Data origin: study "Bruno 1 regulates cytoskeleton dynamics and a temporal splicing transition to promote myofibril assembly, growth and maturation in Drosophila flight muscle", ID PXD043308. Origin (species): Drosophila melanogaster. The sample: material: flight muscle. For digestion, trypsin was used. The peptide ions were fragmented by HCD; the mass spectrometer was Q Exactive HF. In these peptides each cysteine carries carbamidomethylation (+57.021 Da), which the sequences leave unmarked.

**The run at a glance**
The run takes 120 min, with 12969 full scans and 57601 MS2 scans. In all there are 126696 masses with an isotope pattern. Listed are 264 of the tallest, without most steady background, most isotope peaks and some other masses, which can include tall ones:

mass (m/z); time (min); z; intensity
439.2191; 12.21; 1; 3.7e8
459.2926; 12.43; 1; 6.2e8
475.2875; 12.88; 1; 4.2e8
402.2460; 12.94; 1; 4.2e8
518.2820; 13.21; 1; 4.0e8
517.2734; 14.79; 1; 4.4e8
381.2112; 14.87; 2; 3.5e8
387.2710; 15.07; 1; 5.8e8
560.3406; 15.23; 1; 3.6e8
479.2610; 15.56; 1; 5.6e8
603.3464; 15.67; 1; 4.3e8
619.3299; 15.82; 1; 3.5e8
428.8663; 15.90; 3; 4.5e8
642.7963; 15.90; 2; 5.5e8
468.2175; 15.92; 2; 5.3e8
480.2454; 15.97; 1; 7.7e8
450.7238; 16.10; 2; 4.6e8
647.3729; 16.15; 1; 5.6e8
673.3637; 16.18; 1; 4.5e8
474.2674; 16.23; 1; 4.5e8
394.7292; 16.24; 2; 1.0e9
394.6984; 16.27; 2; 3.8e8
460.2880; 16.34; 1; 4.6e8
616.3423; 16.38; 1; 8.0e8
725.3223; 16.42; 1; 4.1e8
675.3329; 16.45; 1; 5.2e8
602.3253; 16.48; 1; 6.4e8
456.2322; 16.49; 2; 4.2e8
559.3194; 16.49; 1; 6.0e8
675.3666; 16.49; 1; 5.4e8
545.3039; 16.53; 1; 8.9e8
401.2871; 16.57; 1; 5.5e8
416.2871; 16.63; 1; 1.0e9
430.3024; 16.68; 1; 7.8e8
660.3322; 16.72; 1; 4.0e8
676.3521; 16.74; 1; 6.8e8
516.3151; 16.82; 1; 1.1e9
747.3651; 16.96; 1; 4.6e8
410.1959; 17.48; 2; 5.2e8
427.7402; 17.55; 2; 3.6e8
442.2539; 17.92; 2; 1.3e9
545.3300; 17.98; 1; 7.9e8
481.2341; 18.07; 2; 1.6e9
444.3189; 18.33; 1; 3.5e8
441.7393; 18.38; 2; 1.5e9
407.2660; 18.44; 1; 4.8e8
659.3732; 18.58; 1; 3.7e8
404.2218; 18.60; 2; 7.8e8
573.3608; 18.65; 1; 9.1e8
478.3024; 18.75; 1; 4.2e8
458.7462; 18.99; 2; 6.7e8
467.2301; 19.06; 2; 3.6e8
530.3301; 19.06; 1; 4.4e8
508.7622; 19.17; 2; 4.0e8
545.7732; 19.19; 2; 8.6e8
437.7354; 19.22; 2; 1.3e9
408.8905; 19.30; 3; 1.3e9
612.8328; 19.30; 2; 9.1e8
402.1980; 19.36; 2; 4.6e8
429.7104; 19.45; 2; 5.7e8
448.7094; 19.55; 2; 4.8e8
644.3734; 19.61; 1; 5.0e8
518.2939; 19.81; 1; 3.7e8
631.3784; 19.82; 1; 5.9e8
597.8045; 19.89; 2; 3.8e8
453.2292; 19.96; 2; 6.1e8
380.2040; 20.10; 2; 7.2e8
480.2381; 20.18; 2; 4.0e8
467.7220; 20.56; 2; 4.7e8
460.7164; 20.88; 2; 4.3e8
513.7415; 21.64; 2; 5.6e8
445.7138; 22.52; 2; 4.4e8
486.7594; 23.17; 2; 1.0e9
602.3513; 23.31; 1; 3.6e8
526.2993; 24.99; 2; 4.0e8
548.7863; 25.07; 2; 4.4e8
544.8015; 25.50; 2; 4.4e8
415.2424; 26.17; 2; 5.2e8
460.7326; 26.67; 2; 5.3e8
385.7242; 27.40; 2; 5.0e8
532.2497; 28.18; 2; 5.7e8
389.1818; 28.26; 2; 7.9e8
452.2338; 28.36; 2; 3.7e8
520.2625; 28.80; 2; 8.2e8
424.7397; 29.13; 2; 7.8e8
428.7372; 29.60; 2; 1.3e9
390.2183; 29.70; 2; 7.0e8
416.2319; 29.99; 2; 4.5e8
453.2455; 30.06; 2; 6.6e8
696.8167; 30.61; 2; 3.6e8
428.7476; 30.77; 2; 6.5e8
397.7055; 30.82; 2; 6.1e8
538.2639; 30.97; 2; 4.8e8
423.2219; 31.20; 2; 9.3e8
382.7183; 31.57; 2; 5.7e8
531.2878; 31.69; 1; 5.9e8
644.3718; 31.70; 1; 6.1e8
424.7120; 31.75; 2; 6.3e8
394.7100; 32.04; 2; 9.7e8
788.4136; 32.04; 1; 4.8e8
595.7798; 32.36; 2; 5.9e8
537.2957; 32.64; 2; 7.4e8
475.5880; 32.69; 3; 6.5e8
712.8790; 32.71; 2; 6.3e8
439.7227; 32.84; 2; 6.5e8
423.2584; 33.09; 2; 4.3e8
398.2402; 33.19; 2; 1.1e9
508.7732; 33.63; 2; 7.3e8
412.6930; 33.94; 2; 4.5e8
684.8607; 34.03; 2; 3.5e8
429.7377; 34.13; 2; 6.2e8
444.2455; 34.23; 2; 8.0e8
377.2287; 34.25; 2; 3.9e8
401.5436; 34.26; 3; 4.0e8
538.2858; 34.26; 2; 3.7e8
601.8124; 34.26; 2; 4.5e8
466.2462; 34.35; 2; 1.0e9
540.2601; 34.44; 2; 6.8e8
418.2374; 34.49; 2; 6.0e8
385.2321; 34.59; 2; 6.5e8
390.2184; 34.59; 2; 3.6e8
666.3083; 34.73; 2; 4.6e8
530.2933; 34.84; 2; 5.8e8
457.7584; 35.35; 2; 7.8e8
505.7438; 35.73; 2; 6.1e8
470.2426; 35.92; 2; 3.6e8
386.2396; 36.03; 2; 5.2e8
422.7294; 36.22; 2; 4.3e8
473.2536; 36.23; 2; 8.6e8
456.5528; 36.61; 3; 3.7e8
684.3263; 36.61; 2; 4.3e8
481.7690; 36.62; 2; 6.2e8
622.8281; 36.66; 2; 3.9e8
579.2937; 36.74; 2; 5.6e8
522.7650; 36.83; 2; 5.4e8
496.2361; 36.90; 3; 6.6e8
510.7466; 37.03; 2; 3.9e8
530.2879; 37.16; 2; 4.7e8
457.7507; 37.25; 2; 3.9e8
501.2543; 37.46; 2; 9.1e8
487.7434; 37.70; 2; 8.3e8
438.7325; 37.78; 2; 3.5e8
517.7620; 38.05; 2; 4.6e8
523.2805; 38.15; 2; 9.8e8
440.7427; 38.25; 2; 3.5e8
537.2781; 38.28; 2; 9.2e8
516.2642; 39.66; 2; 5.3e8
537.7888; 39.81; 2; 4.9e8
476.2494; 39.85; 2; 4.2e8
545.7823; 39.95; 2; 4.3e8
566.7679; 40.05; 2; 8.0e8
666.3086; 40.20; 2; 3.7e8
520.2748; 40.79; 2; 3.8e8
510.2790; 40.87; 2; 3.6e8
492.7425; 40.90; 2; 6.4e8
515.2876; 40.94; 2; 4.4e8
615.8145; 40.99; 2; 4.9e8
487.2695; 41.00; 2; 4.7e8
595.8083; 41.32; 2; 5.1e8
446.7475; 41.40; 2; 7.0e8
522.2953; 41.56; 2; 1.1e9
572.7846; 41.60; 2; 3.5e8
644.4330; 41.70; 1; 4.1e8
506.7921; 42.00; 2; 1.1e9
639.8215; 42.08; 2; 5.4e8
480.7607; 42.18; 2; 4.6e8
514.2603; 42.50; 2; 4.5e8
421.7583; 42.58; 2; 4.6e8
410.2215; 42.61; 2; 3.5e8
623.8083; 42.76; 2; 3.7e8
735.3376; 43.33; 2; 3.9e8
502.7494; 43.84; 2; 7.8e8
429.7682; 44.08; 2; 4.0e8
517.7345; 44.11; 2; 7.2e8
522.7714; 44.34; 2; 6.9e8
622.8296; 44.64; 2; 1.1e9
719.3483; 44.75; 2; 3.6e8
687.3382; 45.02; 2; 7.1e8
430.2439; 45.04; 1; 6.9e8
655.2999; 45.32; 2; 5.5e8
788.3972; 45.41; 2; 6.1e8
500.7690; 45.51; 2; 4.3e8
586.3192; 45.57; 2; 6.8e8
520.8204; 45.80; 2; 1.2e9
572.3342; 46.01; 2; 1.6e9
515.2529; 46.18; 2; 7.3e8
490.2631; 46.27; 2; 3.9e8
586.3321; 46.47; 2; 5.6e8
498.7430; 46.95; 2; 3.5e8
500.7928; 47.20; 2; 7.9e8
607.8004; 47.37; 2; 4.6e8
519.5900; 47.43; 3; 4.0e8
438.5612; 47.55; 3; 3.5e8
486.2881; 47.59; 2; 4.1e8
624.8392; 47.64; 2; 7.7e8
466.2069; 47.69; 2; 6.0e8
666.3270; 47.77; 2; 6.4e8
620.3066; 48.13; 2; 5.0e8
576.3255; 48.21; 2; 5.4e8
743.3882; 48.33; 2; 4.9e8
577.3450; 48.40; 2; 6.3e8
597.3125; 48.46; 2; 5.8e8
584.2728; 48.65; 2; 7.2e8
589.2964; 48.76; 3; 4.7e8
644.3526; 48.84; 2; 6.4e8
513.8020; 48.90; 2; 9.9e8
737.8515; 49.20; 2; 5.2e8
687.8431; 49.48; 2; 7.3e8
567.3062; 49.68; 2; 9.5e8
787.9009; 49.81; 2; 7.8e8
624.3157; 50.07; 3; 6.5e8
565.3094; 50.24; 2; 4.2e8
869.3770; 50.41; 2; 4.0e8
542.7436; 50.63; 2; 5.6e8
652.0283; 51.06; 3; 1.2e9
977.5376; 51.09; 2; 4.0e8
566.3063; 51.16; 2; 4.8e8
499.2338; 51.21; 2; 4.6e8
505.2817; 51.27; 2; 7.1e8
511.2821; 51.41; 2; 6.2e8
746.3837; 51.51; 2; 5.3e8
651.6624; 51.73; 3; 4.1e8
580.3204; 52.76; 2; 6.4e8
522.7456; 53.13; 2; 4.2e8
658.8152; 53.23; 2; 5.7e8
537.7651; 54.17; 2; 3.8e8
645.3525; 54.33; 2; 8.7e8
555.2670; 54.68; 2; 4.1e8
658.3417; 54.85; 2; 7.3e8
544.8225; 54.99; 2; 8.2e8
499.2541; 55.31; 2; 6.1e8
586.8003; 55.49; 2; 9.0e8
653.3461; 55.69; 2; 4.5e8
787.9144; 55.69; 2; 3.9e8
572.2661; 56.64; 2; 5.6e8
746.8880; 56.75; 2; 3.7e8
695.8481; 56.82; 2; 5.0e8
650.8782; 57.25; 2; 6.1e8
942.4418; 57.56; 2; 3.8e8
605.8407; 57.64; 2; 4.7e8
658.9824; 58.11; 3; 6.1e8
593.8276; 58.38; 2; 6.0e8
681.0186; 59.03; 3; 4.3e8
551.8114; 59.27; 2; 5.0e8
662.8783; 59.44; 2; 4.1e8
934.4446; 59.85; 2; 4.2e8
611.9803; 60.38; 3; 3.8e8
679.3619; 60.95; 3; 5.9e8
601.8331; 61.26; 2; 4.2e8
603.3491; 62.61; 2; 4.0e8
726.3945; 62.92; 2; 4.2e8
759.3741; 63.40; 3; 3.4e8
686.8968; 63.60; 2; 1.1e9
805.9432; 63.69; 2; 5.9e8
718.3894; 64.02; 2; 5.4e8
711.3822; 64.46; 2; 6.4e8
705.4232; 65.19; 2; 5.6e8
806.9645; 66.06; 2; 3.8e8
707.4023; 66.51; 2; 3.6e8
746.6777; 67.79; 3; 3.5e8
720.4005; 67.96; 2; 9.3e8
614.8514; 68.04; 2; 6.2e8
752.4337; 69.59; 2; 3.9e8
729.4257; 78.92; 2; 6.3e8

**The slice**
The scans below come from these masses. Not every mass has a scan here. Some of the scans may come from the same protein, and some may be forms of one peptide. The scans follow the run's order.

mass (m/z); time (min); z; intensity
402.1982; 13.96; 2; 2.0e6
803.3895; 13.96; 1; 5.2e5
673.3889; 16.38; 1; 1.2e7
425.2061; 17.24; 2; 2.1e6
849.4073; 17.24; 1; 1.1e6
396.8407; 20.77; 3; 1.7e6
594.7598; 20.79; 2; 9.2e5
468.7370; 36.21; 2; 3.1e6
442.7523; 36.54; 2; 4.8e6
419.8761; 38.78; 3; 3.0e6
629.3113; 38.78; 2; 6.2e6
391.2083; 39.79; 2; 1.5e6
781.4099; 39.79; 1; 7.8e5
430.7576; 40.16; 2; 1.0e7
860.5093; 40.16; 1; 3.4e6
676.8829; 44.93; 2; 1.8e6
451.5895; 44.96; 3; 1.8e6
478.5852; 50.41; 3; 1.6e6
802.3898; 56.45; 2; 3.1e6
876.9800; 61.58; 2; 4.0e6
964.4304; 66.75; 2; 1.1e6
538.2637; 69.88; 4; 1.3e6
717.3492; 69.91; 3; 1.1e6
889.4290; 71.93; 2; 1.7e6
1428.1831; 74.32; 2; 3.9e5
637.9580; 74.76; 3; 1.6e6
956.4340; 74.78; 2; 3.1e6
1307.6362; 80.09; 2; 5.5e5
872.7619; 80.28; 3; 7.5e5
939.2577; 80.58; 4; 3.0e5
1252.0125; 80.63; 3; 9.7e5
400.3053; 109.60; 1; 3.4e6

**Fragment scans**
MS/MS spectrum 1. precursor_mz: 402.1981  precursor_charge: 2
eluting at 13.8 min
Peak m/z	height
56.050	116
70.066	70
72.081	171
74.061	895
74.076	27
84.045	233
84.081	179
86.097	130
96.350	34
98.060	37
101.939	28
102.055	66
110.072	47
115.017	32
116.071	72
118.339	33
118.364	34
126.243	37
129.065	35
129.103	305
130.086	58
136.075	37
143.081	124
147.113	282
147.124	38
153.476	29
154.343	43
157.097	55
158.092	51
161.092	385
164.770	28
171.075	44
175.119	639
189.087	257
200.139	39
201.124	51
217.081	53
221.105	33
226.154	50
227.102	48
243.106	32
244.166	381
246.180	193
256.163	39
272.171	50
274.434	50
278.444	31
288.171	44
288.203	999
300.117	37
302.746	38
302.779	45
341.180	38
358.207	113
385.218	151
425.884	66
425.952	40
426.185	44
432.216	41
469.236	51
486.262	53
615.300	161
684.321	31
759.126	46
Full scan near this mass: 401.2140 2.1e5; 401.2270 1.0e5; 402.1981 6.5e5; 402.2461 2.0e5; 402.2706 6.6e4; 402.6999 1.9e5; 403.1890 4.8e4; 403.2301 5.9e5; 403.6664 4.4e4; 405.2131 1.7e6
Labelled peaks: imm(P) (70.066); a1 (74.061); imm(E-H2O) (84.045); imm(K-NH3) (84.081); imm(E) (102.055); y1-H2O (129.103); y1-NH3 (130.086); y1 (147.113); a2 (161.092); b2-H2O (171.075); b2 (189.087); y2-H2O (226.154); y2 (244.166); b3-H2O (300.117); y3-NH3 (341.180); y3 (358.207); y4-NH3 (469.236); y4 (486.262); y5 (615.300); y6-H2O (684.321)
Likeliest peptide: TSEQNPK
Estimated confidence: 0.99
Also possible: -

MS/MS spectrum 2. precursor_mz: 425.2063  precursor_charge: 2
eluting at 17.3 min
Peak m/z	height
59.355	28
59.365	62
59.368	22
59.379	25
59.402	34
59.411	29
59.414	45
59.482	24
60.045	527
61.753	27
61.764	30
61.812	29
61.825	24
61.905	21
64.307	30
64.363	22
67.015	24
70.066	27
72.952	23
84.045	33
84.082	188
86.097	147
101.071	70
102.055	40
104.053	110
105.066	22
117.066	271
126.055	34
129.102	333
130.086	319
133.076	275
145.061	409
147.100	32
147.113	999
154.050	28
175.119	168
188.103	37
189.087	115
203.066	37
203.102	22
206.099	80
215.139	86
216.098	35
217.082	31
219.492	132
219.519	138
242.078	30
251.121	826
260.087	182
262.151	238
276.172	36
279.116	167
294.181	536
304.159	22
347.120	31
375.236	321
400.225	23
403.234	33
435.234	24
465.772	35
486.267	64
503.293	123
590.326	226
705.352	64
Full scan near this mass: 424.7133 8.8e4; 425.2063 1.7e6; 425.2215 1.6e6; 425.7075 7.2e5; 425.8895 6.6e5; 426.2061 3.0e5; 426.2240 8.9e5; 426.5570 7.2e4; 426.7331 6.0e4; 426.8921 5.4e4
Labelled peaks: a1 (60.045); imm(Q-NH3) (84.045); imm(L/I) (86.097); imm(Q) (101.071); a2 (117.066); b2 (145.061); y1 (175.119); b3-H2O (242.078); b3 (260.087); y2 (262.151); b4 (347.120); y3 (375.236); y4-NH3 (486.267); y4 (503.293); y5 (590.326); y6 (705.352)
Likeliest peptide: SGDSQLSR
Estimated confidence: 0.99
Also possible: -

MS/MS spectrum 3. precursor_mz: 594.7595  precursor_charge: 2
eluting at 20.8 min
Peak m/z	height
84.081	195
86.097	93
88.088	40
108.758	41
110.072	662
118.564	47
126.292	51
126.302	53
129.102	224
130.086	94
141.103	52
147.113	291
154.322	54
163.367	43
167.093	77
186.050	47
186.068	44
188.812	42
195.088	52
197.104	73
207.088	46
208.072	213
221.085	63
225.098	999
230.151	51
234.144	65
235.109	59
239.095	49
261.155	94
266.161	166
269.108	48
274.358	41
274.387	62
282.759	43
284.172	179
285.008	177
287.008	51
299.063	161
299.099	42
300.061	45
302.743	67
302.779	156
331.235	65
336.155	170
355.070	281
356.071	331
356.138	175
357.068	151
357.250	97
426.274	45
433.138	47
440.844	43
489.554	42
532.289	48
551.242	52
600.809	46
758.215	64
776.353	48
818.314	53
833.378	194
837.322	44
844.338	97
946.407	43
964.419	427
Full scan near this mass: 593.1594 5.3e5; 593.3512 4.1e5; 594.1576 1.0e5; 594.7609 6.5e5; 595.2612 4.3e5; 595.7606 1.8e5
Labelled peaks: imm(K-NH3) (84.081); imm(H) (110.072); y1-H2O (129.102); y1-NH3 (130.086); y1 (147.113); a2 (197.104); b2-H2O (207.088); b2 (225.098); y2-H2O (266.161); internal HM (269.108); y2 (284.172); b3 (356.138); internal MGED (433.138); y4 (532.289); y9++ (551.242); y6 (776.353); y7 (833.378); y8-H2O (946.407); y8 (964.419)
Likeliest peptide: SHMGEDTFHK
Estimated confidence: 0.99
Also possible: -

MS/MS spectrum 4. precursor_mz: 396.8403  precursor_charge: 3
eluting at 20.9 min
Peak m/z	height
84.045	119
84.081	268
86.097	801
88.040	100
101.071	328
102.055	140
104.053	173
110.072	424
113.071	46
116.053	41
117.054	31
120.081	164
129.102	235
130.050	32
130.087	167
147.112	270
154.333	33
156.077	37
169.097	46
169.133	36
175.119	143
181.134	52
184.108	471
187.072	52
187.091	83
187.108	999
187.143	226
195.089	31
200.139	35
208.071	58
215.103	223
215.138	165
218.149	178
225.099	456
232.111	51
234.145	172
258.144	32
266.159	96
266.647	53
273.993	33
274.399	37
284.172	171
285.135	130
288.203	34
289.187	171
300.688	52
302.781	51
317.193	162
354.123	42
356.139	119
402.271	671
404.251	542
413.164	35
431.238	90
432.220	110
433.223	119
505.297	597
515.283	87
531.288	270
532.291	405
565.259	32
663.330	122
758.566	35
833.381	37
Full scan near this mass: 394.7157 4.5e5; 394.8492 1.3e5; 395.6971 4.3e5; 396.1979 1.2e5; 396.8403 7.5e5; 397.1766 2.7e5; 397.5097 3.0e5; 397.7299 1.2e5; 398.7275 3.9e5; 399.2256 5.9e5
Same neutral mass as scan 3, at another charge and at about the same time. Shared peaks include scan 3's b2, b3, y1, y2, y4 and y7.
Labelled peaks: imm(E-H2O) (84.045); imm(K-NH3) (84.081); imm(D) (88.040); imm(E) (102.055); imm(M) (104.053); imm(H) (110.072); imm(F) (120.081); y1-H2O (129.102); y1-NH3 (130.087); y1 (147.112); b2 (225.099); y4++ (266.647); y2 (284.172); b3 (356.139); b4 (413.164); y3 (431.238); y4 (532.291); y7 (833.381)
Likeliest peptide: SHMGEDTFHK
Estimated confidence: 0.99
Also possible: -

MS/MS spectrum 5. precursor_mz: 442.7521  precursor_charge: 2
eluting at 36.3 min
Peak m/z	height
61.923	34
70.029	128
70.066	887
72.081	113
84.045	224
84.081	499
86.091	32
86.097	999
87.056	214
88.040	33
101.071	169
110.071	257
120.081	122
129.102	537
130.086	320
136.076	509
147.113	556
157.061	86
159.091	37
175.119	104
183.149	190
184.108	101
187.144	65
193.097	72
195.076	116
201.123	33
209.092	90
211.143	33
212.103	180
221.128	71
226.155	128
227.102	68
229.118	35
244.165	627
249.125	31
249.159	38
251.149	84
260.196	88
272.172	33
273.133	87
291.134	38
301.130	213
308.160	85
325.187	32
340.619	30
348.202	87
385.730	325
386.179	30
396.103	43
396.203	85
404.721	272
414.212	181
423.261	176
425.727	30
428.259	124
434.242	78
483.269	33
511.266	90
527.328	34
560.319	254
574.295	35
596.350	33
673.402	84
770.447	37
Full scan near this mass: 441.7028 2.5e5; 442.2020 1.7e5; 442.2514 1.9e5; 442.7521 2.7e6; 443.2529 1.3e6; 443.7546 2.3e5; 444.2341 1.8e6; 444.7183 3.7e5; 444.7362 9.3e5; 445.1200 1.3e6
Labelled peaks: imm(P) (70.066); imm(K-NH3) (84.081); imm(L/I) (86.097); a1 (87.056); imm(H) (110.071); y1-H2O (129.102); y1-NH3 (130.086); imm(Y) (136.076); y1 (147.113); internal PL-CO (183.149); a2 (184.108); b2-NH3 (195.076); internal PL (211.143); b2 (212.103); internal LH (251.149); y2 (260.196); internal HY-CO (273.133); internal HY (301.130); b3-NH3 (308.160); b3 (325.187); internal PLH (348.202); y6++ (385.730); internal LHY (414.212); y3 (423.261); precursor-NH3++ (434.242); internal PLHY (511.266); y4 (560.319); y5 (673.402); y6 (770.447)
Likeliest peptide: NPLHYLK
Estimated confidence: 0.99
Also possible: -

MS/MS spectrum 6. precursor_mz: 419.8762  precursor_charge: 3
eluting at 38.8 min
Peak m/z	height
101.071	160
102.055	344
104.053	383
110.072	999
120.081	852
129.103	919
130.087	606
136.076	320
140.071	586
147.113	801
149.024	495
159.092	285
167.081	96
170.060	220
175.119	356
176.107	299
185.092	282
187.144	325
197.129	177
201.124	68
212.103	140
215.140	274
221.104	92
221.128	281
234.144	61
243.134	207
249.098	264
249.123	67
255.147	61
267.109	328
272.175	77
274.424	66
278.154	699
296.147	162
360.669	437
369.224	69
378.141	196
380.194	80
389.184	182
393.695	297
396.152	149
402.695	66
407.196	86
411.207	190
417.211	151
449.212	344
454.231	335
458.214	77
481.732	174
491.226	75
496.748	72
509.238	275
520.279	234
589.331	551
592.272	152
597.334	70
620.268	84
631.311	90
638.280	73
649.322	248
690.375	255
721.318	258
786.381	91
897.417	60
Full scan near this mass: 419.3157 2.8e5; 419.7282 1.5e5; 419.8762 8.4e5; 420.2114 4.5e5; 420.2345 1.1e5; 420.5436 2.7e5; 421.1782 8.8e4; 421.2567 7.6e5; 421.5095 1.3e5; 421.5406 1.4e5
Labelled peaks: a1 (101.071); imm(E) (102.055); imm(M) (104.053); imm(H) (110.072); y1-H2O (129.103); y1-NH3 (130.087); y1 (147.113); internal TI-CO (187.144); internal TI-H2O (197.129); b2-H2O (212.103); internal TI (215.140); internal IE (243.134); internal EH-H2O (249.098); internal EH (267.109); y2 (278.154); b5-H2O++ (296.147); b6-H2O++ (360.669); internal EHE-H2O (378.141); internal IEH (380.194); y3-H2O (389.184); y6++ (393.695); internal EHE (396.152); y3 (407.196); b7-H2O++ (417.211); y7-H2O++ (449.212); b4-H2O (454.231); y7++ (458.214); b8-H2O++ (481.732); internal IEHE (509.238); y4 (520.279); b5-NH3 (592.272); y5-H2O (631.311); y5 (649.322); b6-NH3 (721.318); y6 (786.381); y7-H2O (897.417)
Likeliest peptide: QTIEHEIEMK
Estimated confidence: 0.99
Also possible: -

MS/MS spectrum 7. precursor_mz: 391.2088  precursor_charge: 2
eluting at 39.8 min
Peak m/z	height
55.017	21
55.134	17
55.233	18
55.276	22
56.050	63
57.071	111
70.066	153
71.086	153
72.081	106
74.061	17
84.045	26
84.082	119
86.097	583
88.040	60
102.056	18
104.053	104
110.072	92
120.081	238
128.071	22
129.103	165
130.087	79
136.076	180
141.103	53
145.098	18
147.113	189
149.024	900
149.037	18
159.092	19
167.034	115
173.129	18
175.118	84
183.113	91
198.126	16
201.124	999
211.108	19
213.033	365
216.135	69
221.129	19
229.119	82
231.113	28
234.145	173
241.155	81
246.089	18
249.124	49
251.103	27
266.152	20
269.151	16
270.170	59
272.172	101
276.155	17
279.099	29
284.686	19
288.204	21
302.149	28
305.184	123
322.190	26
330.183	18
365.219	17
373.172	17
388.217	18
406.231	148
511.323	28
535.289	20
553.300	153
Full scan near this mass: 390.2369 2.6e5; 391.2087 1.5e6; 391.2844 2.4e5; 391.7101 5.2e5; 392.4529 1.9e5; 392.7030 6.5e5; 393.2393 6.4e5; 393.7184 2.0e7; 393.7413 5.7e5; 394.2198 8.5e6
Labelled peaks: imm(T) (74.061); imm(K-NH3) (84.082); imm(L/I) (86.097); a1 (88.040); imm(F) (120.081); y1-H2O (129.103); y1-NH3 (130.087); y1 (147.113); a2 (201.124); b2-H2O (211.108); y2-H2O (216.135); internal FT-CO (221.129); b2 (229.119); internal FT-H2O (231.113); y2 (234.145); internal FT (249.124); y3 (305.184); y4-H2O (388.217); y4 (406.231); y5-H2O (535.289); y5 (553.300)
Likeliest peptide: DLFTASK
Estimated confidence: 0.90
Also possible: -

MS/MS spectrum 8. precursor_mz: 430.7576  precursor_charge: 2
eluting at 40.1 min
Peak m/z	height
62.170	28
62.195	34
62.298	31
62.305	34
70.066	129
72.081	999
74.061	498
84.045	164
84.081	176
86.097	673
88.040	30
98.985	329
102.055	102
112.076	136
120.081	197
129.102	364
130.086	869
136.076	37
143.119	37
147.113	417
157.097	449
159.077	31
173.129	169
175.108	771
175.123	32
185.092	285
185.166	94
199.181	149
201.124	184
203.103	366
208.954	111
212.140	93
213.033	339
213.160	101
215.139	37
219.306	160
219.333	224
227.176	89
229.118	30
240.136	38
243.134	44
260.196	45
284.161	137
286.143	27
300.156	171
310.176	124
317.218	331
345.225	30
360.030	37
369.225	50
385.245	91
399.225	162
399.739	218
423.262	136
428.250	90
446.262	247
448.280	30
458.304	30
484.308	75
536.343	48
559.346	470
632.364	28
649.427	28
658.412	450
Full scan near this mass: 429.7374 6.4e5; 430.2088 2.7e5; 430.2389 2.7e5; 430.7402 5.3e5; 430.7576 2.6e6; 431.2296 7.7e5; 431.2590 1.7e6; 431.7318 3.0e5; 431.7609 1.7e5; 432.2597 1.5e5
Labelled peaks: imm(V) (72.081); a1 (74.061); imm(E-H2O) (84.045); imm(K-NH3) (84.081); imm(L/I) (86.097); imm(E) (102.055); y1-H2O (129.102); y1-NH3 (130.086); y1 (147.113); internal TV-CO (173.129); a2 (175.108); b2-H2O (185.092); internal VL-CO (185.166); internal TV (201.124); b2 (203.103); internal VL (213.160); internal LE-CO (215.139); internal LE (243.134); y2 (260.196); b3-H2O (284.161); internal LEG (300.156); y3 (317.218); internal VLEG (399.225); y4-H2O (428.250); y4 (446.262); y5 (559.346); y6 (658.412)
Likeliest peptide: TTVLEGIK
Estimated confidence: 0.99
Also possible: -

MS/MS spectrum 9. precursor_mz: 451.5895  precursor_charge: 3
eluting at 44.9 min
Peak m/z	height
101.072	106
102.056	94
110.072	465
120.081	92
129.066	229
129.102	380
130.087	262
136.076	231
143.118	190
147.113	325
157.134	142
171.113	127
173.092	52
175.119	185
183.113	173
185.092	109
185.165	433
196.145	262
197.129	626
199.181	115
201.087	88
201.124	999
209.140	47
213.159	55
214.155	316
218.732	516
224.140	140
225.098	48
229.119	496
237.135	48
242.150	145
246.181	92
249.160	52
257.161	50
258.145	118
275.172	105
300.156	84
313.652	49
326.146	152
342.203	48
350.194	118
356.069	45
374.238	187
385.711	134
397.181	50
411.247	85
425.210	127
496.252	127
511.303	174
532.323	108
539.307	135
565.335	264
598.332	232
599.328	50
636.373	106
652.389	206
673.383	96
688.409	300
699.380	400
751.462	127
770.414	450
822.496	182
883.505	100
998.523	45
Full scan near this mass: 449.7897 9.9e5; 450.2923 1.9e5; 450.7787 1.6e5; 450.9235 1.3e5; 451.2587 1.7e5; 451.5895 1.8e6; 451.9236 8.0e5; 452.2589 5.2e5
Labelled peaks: a1 (101.072); imm(H) (110.072); y1-H2O (129.102); y1-NH3 (130.087); y1 (147.113); a2 (214.155); b2-H2O (224.140); b2 (242.150); y2-H2O (257.161); y2-NH3 (258.145); y2 (275.172); internal DLA (300.156); internal TSH (326.146); internal ILD (342.203); y6++ (350.194); y3 (374.238); y7++ (385.711); internal ATSH (397.181); y4 (511.303); b5-H2O (565.335); y5 (598.332); b6-H2O (636.373); y6 (699.380); y7 (770.414); y8 (883.505); y9 (998.523)
Likeliest peptide: QILDLATSHVQK
Estimated confidence: 0.99
Also possible: -

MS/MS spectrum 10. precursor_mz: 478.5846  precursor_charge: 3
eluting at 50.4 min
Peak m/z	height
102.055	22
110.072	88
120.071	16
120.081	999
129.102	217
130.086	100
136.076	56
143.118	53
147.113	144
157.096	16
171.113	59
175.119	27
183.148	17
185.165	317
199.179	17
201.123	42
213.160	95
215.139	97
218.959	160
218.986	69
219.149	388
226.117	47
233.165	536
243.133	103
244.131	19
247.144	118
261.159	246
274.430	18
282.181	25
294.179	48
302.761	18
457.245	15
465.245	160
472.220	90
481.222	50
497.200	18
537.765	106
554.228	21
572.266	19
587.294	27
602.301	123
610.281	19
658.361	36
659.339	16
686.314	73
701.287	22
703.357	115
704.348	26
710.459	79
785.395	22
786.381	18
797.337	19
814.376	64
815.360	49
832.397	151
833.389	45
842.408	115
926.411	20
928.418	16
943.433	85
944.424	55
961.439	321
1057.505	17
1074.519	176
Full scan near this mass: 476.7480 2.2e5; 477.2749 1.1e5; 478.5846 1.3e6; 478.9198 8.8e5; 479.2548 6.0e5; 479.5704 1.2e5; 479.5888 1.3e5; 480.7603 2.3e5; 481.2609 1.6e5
Labelled peaks: imm(E) (102.055); imm(H) (110.072); imm(F) (120.081); y1-H2O (129.102); y1-NH3 (130.086); y1 (147.113); internal VL-CO (185.165); internal VL (213.160); internal LE-CO (215.139); internal FV-CO (219.149); a2 (233.165); internal LE (243.133); y2-NH3 (244.131); internal FV (247.144); b2 (261.159); y4 (465.245); y8-H2O++ (472.220); y8++ (481.222); internal EETH (497.200); y9++ (537.765); b10++ (587.294); y5 (602.301); y6-NH3 (686.314); y6 (703.357); y7-H2O (814.376); y7-NH3 (815.360); y7 (832.397); y8-H2O (943.433); y8-NH3 (944.424); y8 (961.439); y9-NH3 (1057.505); y9 (1074.519)
Likeliest peptide: IFVLEETHGFNK
Estimated confidence: 0.99
Also possible: -

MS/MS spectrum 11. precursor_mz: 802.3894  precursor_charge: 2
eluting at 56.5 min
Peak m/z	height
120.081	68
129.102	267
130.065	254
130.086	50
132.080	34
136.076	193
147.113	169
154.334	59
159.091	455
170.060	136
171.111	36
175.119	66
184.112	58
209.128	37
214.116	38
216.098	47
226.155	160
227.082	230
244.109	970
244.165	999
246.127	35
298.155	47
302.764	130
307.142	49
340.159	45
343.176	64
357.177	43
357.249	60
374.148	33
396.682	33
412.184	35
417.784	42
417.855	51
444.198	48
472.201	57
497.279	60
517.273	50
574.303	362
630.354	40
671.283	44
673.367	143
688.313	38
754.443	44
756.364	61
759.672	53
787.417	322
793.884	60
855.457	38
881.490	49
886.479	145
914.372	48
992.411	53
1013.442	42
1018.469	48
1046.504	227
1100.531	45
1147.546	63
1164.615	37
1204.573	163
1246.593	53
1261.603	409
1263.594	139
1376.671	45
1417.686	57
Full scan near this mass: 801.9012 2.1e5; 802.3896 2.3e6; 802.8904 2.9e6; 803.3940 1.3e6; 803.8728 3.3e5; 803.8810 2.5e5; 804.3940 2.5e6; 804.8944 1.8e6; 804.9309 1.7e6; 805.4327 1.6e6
Labelled peaks: y1-H2O (129.102); y1-NH3 (130.086); y1 (147.113); imm(W) (159.091); internal VN (214.116); internal GGT (216.098); y2-H2O (226.155); b2 (244.109); y2 (244.165); b3 (343.176); y3 (357.249); internal CVN (374.148); y4 (517.273); y5 (574.303); y6 (673.367); y7 (787.417); precursor-NH3++ (793.884); y8 (886.479); b9-NH3 (914.372); b10-NH3 (1013.442); y9 (1046.504); y10 (1147.546); y11 (1204.573); y12 (1261.603); y14 (1417.686)
Likeliest peptide: WGVGGTCVNVGCIPK
Estimated confidence: 0.99
Also possible: -

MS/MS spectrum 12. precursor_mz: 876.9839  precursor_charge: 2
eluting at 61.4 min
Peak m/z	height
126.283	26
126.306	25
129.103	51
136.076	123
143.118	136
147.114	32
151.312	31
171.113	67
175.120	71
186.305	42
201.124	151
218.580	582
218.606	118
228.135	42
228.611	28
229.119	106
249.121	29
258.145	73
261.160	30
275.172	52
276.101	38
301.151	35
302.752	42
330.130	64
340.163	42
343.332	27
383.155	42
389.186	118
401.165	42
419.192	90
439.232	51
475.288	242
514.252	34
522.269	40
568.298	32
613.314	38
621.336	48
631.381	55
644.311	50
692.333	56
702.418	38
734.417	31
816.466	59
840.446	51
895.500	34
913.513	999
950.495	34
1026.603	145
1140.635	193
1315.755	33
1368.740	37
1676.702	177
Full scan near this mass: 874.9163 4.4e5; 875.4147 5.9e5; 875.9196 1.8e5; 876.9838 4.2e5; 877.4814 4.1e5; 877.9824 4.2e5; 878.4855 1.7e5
Labelled peaks: y1-H2O (129.103); a2 (143.118); y1 (147.114); b2 (171.113); internal VT (201.124); internal LN (228.135); internal DL (229.119); y2-NH3 (258.145); y2 (275.172); internal VDD (330.130); internal PNAG (340.163); internal NLPN (439.232); y4 (475.288); b6 (613.314); y6 (631.381); y7 (702.418); y8 (816.466); b8 (840.446); y9-H2O (895.500); y9 (913.513); y10 (1026.603); y11 (1140.635); y13 (1368.740)
Likeliest peptide: GLVDDLNLPNAGVTVQK
Estimated confidence: 0.90
Also possible: -

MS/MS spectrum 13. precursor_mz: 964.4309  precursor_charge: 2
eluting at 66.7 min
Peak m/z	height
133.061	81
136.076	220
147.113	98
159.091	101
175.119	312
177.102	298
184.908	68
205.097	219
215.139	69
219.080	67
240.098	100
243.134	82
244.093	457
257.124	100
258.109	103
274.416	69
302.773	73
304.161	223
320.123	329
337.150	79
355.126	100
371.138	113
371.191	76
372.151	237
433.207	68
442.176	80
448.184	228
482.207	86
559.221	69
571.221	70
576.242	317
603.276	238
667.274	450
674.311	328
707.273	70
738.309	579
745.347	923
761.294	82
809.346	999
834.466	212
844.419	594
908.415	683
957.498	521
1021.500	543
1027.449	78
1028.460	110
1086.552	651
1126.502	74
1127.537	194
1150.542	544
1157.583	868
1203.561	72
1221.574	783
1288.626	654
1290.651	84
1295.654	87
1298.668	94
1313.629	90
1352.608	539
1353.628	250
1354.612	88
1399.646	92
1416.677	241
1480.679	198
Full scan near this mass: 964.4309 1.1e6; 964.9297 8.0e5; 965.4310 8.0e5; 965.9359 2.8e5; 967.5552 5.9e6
Labelled peaks: y1 (175.119); a2 (177.102); b2 (205.097); internal EL-CO (215.139); internal EL (243.134); internal DQ (244.093); internal QQ (257.124); y2 (304.161); b3 (320.123); internal DQQ (372.151); y3 (433.207); b4 (448.184); b5-NH3 (559.221); b5 (576.242); y5-CH4SO (603.276); y5 (667.274); y6-CH4SO (674.311); y6 (738.309); y7-CH4SO (745.347); b7-NH3 (761.294); y7 (809.346); y8-CH4SO (844.419); y8 (908.415); y9-CH4SO (957.498); y9 (1021.500); y10 (1150.542); y11-CH4SO (1157.583); y11-H2O (1203.561); y11 (1221.574); y12-CH4SO (1288.626); y12 (1352.608); y13-CH4SO (1416.677); y13 (1480.679)
Likeliest peptide: GFDQQMAELVAASM(ox)EER
Estimated confidence: 0.99
Also possible: -

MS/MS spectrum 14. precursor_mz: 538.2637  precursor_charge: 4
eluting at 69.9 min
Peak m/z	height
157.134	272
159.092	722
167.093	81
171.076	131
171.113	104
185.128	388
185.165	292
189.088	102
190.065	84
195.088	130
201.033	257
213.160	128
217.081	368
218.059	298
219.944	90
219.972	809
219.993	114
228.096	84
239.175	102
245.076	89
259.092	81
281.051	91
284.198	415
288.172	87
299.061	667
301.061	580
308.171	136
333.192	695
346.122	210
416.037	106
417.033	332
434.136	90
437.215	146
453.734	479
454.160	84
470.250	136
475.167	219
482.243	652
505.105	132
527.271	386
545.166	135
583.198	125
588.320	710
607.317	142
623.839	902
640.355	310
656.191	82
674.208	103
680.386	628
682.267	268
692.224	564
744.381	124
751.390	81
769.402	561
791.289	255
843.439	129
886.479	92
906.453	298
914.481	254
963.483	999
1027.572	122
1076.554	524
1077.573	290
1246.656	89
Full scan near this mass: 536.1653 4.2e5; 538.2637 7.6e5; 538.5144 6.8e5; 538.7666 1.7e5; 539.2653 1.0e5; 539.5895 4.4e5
Labelled peaks: internal LA-CO (157.134); imm(W) (159.092); internal GH-CO (167.093); internal AV (171.113); internal LA (185.128); internal VL-CO (185.165); internal TD-CO (189.088); a2 (190.065); internal GH (195.088); internal VL (213.160); internal TD (217.081); b2 (218.059); internal DE (245.076); internal EE (259.092); internal VLA (284.198); internal LGH (308.171); y2 (333.192); internal TDE (346.122); b4 (434.136); internal LGHE (437.215); y7++ (453.734); y3 (470.250); internal TDEE (475.167); y8++ (482.243); y4 (527.271); b5-H2O (545.166); y10++ (588.320); y11++ (623.839); y5 (640.355); b6-H2O (674.208); y12++ (680.386); b6 (692.224); y6-H2O (751.390); y6 (769.402); b7 (791.289); y7 (906.453); y8 (963.483); y9 (1076.554); y11 (1246.656)
Likeliest peptide: GCTDEEVLAVLGHELGHWK
Estimated confidence: 0.99
Also possible: -

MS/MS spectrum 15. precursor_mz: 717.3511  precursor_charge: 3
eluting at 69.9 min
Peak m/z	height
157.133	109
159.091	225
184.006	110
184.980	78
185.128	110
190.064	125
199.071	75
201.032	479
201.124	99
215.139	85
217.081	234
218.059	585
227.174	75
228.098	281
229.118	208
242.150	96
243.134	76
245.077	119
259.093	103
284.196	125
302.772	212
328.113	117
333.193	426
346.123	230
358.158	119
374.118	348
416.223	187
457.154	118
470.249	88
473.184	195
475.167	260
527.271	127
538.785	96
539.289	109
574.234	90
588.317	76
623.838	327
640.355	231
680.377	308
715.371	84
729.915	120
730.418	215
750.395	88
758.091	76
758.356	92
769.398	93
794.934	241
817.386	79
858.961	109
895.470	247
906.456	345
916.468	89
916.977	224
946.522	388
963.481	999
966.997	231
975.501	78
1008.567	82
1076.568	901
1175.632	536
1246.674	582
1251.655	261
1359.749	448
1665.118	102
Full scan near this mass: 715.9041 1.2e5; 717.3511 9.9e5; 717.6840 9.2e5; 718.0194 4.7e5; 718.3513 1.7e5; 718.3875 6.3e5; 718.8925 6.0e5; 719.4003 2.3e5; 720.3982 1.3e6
The same neutral mass as scan 14, at another charge and at about the same time. The peaks in common include that scan's y6, y7, y8, y9, y10++, y11, y11++ and y12++.
Labelled peaks: internal LA-CO (157.133); imm(W) (159.091); internal LA (185.128); a2 (190.064); internal TD-H2O (199.071); internal EV-CO (201.124); internal EL-CO (215.139); internal TD (217.081); b2 (218.059); internal EV (229.118); internal EL (243.134); internal DE (245.077); internal EE (259.093); internal VLA (284.196); internal TDE-H2O (328.113); y2 (333.193); internal TDE (346.123); internal EEV (358.158); internal DEE (374.118); y3 (470.249); internal DEEV (473.184); internal TDEE (475.167); y4 (527.271); y9++ (538.785); y9++ M+1 (539.289); y10++ (588.317); y11++ (623.838); y5 (640.355); y12++ (680.377); y13++ (729.915); y6 (769.398); y15++ (858.961); y7 (906.456); y16++ (916.468); y8 (963.481); y17++ (966.997); y9 (1076.568); y10 (1175.632); y11 (1246.674); y12 (1359.749)
Likeliest peptide: GCTDEEVLAVLGHELGHWK
Estimated confidence: 0.99
Also possible: -

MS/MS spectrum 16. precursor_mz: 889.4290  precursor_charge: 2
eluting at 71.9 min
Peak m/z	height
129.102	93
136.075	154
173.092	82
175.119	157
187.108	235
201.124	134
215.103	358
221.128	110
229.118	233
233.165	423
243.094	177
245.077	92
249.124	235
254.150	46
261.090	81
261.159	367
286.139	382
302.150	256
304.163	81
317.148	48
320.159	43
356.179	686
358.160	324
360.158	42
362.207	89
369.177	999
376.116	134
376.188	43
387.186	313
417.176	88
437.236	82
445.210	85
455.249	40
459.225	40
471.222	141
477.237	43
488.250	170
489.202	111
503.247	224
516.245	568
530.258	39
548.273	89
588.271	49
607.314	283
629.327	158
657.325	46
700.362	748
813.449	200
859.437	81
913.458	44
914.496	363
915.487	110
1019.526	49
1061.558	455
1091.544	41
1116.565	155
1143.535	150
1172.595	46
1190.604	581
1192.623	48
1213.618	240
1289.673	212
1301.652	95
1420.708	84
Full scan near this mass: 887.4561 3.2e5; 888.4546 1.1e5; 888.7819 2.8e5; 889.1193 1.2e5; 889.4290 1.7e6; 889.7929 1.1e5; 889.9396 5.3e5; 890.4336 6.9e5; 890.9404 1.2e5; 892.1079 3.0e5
Labelled peaks: y1 (175.119); a2 (201.124); b2 (229.118); y2 (304.163); b3 (358.160); internal EMV (360.158); internal FTL (362.207); internal DEM (376.116); internal VEF (376.188); internal VEFT (477.237); b4 (489.202); b5 (588.271); y6 (700.362); y7 (813.449); y8 (914.496); y9 (1061.558); y10-H2O (1172.595); y10 (1190.604); y11 (1289.673); y12 (1420.708)
Likeliest peptide: LDEMVEFTLPGLEER
Estimated confidence: 0.90
Also possible: -

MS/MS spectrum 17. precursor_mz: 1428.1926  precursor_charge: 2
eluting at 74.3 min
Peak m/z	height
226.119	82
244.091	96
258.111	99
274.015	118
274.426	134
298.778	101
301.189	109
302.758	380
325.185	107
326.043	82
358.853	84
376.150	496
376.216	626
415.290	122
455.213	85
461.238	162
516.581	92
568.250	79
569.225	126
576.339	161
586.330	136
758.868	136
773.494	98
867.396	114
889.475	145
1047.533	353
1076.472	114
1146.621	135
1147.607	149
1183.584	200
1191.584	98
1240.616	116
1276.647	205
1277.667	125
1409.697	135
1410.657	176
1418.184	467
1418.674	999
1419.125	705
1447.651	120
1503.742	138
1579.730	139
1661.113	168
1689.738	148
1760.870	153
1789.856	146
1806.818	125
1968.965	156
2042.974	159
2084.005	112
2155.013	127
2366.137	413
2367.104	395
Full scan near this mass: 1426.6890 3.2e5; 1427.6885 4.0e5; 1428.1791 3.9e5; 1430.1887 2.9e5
Labelled peaks: internal PGA (226.119); y3 (301.189); internal PGAV (325.185); b3 (376.150); y5 (586.330); y22++ (1183.584); y11 (1276.647); precursor-H2O++ (1418.674); y14 (1579.730); b17 (1806.818); y22 (2366.137)
Likeliest peptide: YPDIPGAVEYGITSDDLFSLDREPGK at M+1
Estimated confidence: 0.90
Also possible: -

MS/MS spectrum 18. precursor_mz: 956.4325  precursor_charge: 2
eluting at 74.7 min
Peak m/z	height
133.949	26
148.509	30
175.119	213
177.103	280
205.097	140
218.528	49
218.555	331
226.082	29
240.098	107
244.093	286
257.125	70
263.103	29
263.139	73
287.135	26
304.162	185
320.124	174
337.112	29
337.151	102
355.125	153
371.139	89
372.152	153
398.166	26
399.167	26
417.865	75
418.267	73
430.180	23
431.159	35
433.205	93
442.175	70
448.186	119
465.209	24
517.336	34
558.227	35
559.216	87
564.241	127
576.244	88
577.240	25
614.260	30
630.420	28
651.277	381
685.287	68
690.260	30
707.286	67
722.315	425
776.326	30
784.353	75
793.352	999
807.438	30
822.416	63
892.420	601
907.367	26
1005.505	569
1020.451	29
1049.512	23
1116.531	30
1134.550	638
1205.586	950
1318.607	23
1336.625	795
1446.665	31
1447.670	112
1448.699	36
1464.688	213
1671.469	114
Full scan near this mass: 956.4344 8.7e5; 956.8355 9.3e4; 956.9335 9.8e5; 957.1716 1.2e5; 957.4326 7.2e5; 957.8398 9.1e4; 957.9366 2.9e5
Against scan 13, the neutral mass is about 16.00 Da lighter. Recurring here: scan 13's b2, b3, b4, b5, y1, y2 and y3. Shifted by that mass: scan 13's y5 to 651.277, y6 to 722.315, y7 to 793.352, y8 to 892.420, y9 to 1005.505.
Labelled peaks: y1 (175.119); a2 (177.103); b2 (205.097); internal DQ (244.093); internal QQ (257.125); internal FD (263.103); y2-NH3 (287.135); y2 (304.162); b3 (320.124); internal DQQ (372.152); b4-NH3 (431.159); y3 (433.205); b4 (448.186); b5-H2O (558.227); b5-NH3 (559.216); y4 (564.241); b5 (576.244); y5 (651.277); b6-NH3 (690.260); b6 (707.286); y6 (722.315); y7-NH3 (776.326); y7 (793.352); y8 (892.420); b8 (907.367); y9 (1005.505); b9 (1020.451); y10-H2O (1116.531); y10 (1134.550); y11 (1205.586); y12-H2O (1318.607); y12 (1336.625); y13-H2O (1446.665); y13-NH3 (1447.670); y13 (1464.688)
Likeliest peptide: GFDQQMAELVAASMEER
Estimated confidence: 0.99
Also possible: -

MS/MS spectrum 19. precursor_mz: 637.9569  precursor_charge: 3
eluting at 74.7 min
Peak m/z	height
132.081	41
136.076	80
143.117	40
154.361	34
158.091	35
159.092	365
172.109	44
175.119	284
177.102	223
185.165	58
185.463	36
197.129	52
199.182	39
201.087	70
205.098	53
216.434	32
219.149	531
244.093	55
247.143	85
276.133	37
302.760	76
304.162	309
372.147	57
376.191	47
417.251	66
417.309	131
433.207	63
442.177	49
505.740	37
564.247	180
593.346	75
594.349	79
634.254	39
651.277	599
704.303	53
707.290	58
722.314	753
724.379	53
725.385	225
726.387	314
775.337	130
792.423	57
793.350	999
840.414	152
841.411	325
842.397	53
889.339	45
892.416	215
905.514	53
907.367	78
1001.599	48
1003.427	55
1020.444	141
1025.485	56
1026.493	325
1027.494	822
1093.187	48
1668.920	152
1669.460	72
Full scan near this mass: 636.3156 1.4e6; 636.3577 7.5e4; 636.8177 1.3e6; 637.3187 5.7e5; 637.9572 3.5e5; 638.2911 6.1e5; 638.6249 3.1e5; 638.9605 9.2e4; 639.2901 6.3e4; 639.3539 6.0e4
The same neutral mass as scan 18, at another charge and at about the same time. Shared peaks include scan 18's y1, y2, y3, y4, y5, y6, y7 and y8.
Labelled peaks: y1-NH3 (158.091); y1 (175.119); a2 (177.102); internal AE (201.087); b2 (205.098); internal DQ (244.093); y2 (304.162); y3 (433.207); y4 (564.247); y5-NH3 (634.254); y5 (651.277); y6-H2O (704.303); b6 (707.290); y6 (722.314); y7-H2O (775.337); y7 (793.350); y8 (892.416); b8 (907.367); b9-NH3 (1003.427); b9 (1020.444)
Likeliest peptide: GFDQQMAELVAASMEER
Estimated confidence: 0.99
Also possible: -

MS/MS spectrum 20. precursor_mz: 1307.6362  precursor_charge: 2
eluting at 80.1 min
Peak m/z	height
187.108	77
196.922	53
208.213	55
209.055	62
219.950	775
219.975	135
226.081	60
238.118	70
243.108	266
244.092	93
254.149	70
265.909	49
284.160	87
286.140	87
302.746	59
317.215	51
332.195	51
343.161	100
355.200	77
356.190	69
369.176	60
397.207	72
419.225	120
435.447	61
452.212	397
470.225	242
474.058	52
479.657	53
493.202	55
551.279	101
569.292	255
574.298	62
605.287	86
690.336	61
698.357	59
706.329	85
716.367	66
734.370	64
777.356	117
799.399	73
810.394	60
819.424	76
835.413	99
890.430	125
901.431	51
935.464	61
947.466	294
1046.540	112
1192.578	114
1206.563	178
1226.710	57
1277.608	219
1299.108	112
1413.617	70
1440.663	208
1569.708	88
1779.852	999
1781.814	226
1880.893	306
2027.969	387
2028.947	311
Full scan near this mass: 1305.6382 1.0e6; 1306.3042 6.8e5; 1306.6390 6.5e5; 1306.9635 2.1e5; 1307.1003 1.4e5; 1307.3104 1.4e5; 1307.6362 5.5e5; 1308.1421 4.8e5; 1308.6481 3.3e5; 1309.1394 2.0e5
Labelled peaks: a2 (187.108); b3 (286.140); y3 (317.215); b4-H2O (369.176); b5-H2O (470.225); b6-H2O (569.292); y6 (690.336); b7-H2O (716.367); b7 (734.370); y7 (777.356); b8 (835.413); y8 (890.430); y9 (947.466); y10 (1046.540); y11 (1206.563); y12 (1277.608); precursor-NH3++ (1299.108); y13 (1440.663); y14 (1569.708); y16 (1779.852); y17 (1880.893); y18 (2027.969)
Likeliest peptide: DVATTVFTPLEYACVGLSEEDAVK
Estimated confidence: 0.99
Also possible: -

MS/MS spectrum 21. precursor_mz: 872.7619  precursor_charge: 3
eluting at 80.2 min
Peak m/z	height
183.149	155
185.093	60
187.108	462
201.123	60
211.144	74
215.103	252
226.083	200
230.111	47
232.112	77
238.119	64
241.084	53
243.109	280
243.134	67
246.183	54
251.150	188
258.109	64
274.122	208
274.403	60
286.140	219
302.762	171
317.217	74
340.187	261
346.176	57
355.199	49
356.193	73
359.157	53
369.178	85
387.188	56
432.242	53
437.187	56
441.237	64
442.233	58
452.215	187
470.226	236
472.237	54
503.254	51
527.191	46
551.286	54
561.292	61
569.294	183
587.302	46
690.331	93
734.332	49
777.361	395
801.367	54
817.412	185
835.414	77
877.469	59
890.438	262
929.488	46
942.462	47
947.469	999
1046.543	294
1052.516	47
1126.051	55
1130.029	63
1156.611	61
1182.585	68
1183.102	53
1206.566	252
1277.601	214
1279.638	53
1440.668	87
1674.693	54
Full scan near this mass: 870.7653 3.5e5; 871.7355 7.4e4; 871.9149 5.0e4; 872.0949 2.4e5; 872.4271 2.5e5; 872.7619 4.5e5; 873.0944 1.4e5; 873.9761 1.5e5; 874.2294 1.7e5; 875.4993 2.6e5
Labelled peaks: internal PL-CO (183.149); a2 (187.108); internal TV (201.123); internal PL (211.144); b2 (215.103); internal LE (243.134); y2 (246.183); b3 (286.140); y3 (317.217); internal PLE (340.187); internal FTP (346.176); b4-H2O (369.178); b4 (387.188); y4 (432.242); internal TPLE (441.237); b5-H2O (470.226); y5 (561.292); b6-H2O (569.294); b6 (587.302); y6 (690.331); y7 (777.361); b8-H2O (817.412); b8 (835.414); y8 (890.438); y9 (947.469); y10 (1046.543); y11 (1206.566); y12 (1277.601); y13 (1440.668)
Likeliest peptide: DVATTVFTPLEYACVGLSEEDAVK at M+2
Estimated confidence: 0.99
Also possible: -

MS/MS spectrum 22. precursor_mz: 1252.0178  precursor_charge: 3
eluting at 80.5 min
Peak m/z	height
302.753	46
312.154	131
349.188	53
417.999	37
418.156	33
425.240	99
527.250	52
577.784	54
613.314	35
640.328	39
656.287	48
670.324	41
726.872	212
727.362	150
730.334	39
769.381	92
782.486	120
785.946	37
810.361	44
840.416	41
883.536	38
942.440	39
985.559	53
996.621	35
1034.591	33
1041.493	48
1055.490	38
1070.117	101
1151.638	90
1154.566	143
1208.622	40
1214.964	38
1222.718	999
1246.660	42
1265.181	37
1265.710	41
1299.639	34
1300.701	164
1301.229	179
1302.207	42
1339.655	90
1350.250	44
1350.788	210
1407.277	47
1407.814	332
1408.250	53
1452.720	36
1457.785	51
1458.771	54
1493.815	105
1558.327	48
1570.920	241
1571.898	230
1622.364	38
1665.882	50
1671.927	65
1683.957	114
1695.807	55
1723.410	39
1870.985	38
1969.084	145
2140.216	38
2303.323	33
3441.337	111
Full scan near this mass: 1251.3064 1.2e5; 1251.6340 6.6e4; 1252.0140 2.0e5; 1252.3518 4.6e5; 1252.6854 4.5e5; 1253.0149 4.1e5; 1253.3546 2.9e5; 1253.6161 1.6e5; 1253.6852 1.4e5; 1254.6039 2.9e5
Labelled peaks: internal PVD (312.154); internal YGK (349.188); b4 (425.240); b6 (640.328); internal PVDSQE (656.287); b7 (769.381); y8 (782.486); y15++ (785.946); b8 (840.416); y9 (883.536); y10 (996.621); y20++ (1034.591); b10 (1055.490); y21++ (1070.117); y22++ (1151.638); b11 (1154.566); y12 (1222.718); y25++ (1300.701); b13 (1339.655); y26++ (1350.250); y13 (1350.788); y27++ (1407.277); y14 (1407.814); b14 (1452.720); y28++ (1457.785); y15 (1570.920); y16 (1683.957); y19 (1969.084)
Likeliest peptide: IPVDSQEATNVANIYAVGDIIYGKPELTPVAVLAGR
Estimated confidence: 0.90
Also possible: -

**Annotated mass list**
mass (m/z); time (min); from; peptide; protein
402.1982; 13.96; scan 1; TSEQNPK; bor
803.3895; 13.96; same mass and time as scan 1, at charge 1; TSEQNPK; bor
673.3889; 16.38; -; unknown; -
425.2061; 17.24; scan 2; SGDSQLSR; bor
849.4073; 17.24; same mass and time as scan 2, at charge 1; SGDSQLSR; bor
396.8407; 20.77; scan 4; SHMGEDTFHK; ste24a
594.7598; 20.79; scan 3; SHMGEDTFHK; ste24a
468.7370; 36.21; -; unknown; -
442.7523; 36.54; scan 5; NPLHYLK; bor
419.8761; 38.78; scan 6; QTIEHEIEMK; bor
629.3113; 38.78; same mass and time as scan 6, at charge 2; QTIEHEIEMK; bor
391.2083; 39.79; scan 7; DLFTASK; Ppox
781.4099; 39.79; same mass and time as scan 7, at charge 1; DLFTASK; Ppox
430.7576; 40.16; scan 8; TTVLEGIK; bor
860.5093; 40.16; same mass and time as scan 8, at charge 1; TTVLEGIK; bor
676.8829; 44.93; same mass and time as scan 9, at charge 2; QILDLATSHVQK; Ppox
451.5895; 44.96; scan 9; QILDLATSHVQK; Ppox
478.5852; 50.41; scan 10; IFVLEETHGFNK; ste24a
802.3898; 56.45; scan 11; WGVGGTCVNVGCIPK; Trxr1
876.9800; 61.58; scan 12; GLVDDLNLPNAGVTVQK; Trxr1
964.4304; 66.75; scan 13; GFDQQMAELVAASM(ox)EER; Trxr1
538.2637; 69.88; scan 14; GCTDEEVLAVLGHELGHWK; ste24a
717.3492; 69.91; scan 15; GCTDEEVLAVLGHELGHWK; ste24a
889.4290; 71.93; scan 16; LDEMVEFTLPGLEER; bor
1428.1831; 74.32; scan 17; YPDIPGAVEYGITSDDLFSLDREPGK at M+1; Trxr1
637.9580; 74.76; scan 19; GFDQQMAELVAASMEER; Trxr1
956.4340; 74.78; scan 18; GFDQQMAELVAASMEER; Trxr1
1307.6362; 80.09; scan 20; DVATTVFTPLEYACVGLSEEDAVK; Trxr1
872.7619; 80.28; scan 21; DVATTVFTPLEYACVGLSEEDAVK at M+2; Trxr1
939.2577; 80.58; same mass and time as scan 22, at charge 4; IPVDSQEATNVANIYAVGDIIYGKPELTPVAVLAGR; Trxr1
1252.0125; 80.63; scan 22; IPVDSQEATNVANIYAVGDIIYGKPELTPVAVLAGR; Trxr1
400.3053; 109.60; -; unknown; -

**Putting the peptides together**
- Scans 1, 2, 5, 6, 8 and 16: 6 peptides of ATPase family AAA domain-containing protein 3A homolog (bor, Q9VEX6). These scans cover residues 38-45, 178-187, 226-233, 305-311, 446-452 and 473-487 of its 604 residues.
- Scans 3, 4, 10, 14 and 15: 3 peptides of CAAX prenyl protease (ste24a, Q7K172). These scans cover residues 47-56, 137-148 and 294-312 of its 451 residues.
- Scans 7 and 9: 2 peptides of Protoporphyrinogen oxidase (Ppox, Q9VC52). These scans cover residues 129-135 and 390-401 of its 475 residues.
- Scans 11, 12, 13, 17, 18, 19, 20, 21 and 22: 6 peptides of Thioredoxin reductase 1, mitochondrial (Trxr1, P91938). These scans cover residues 156-170, 269-294, 329-345, 394-410, 413-448 and 466-489 of its 596 residues.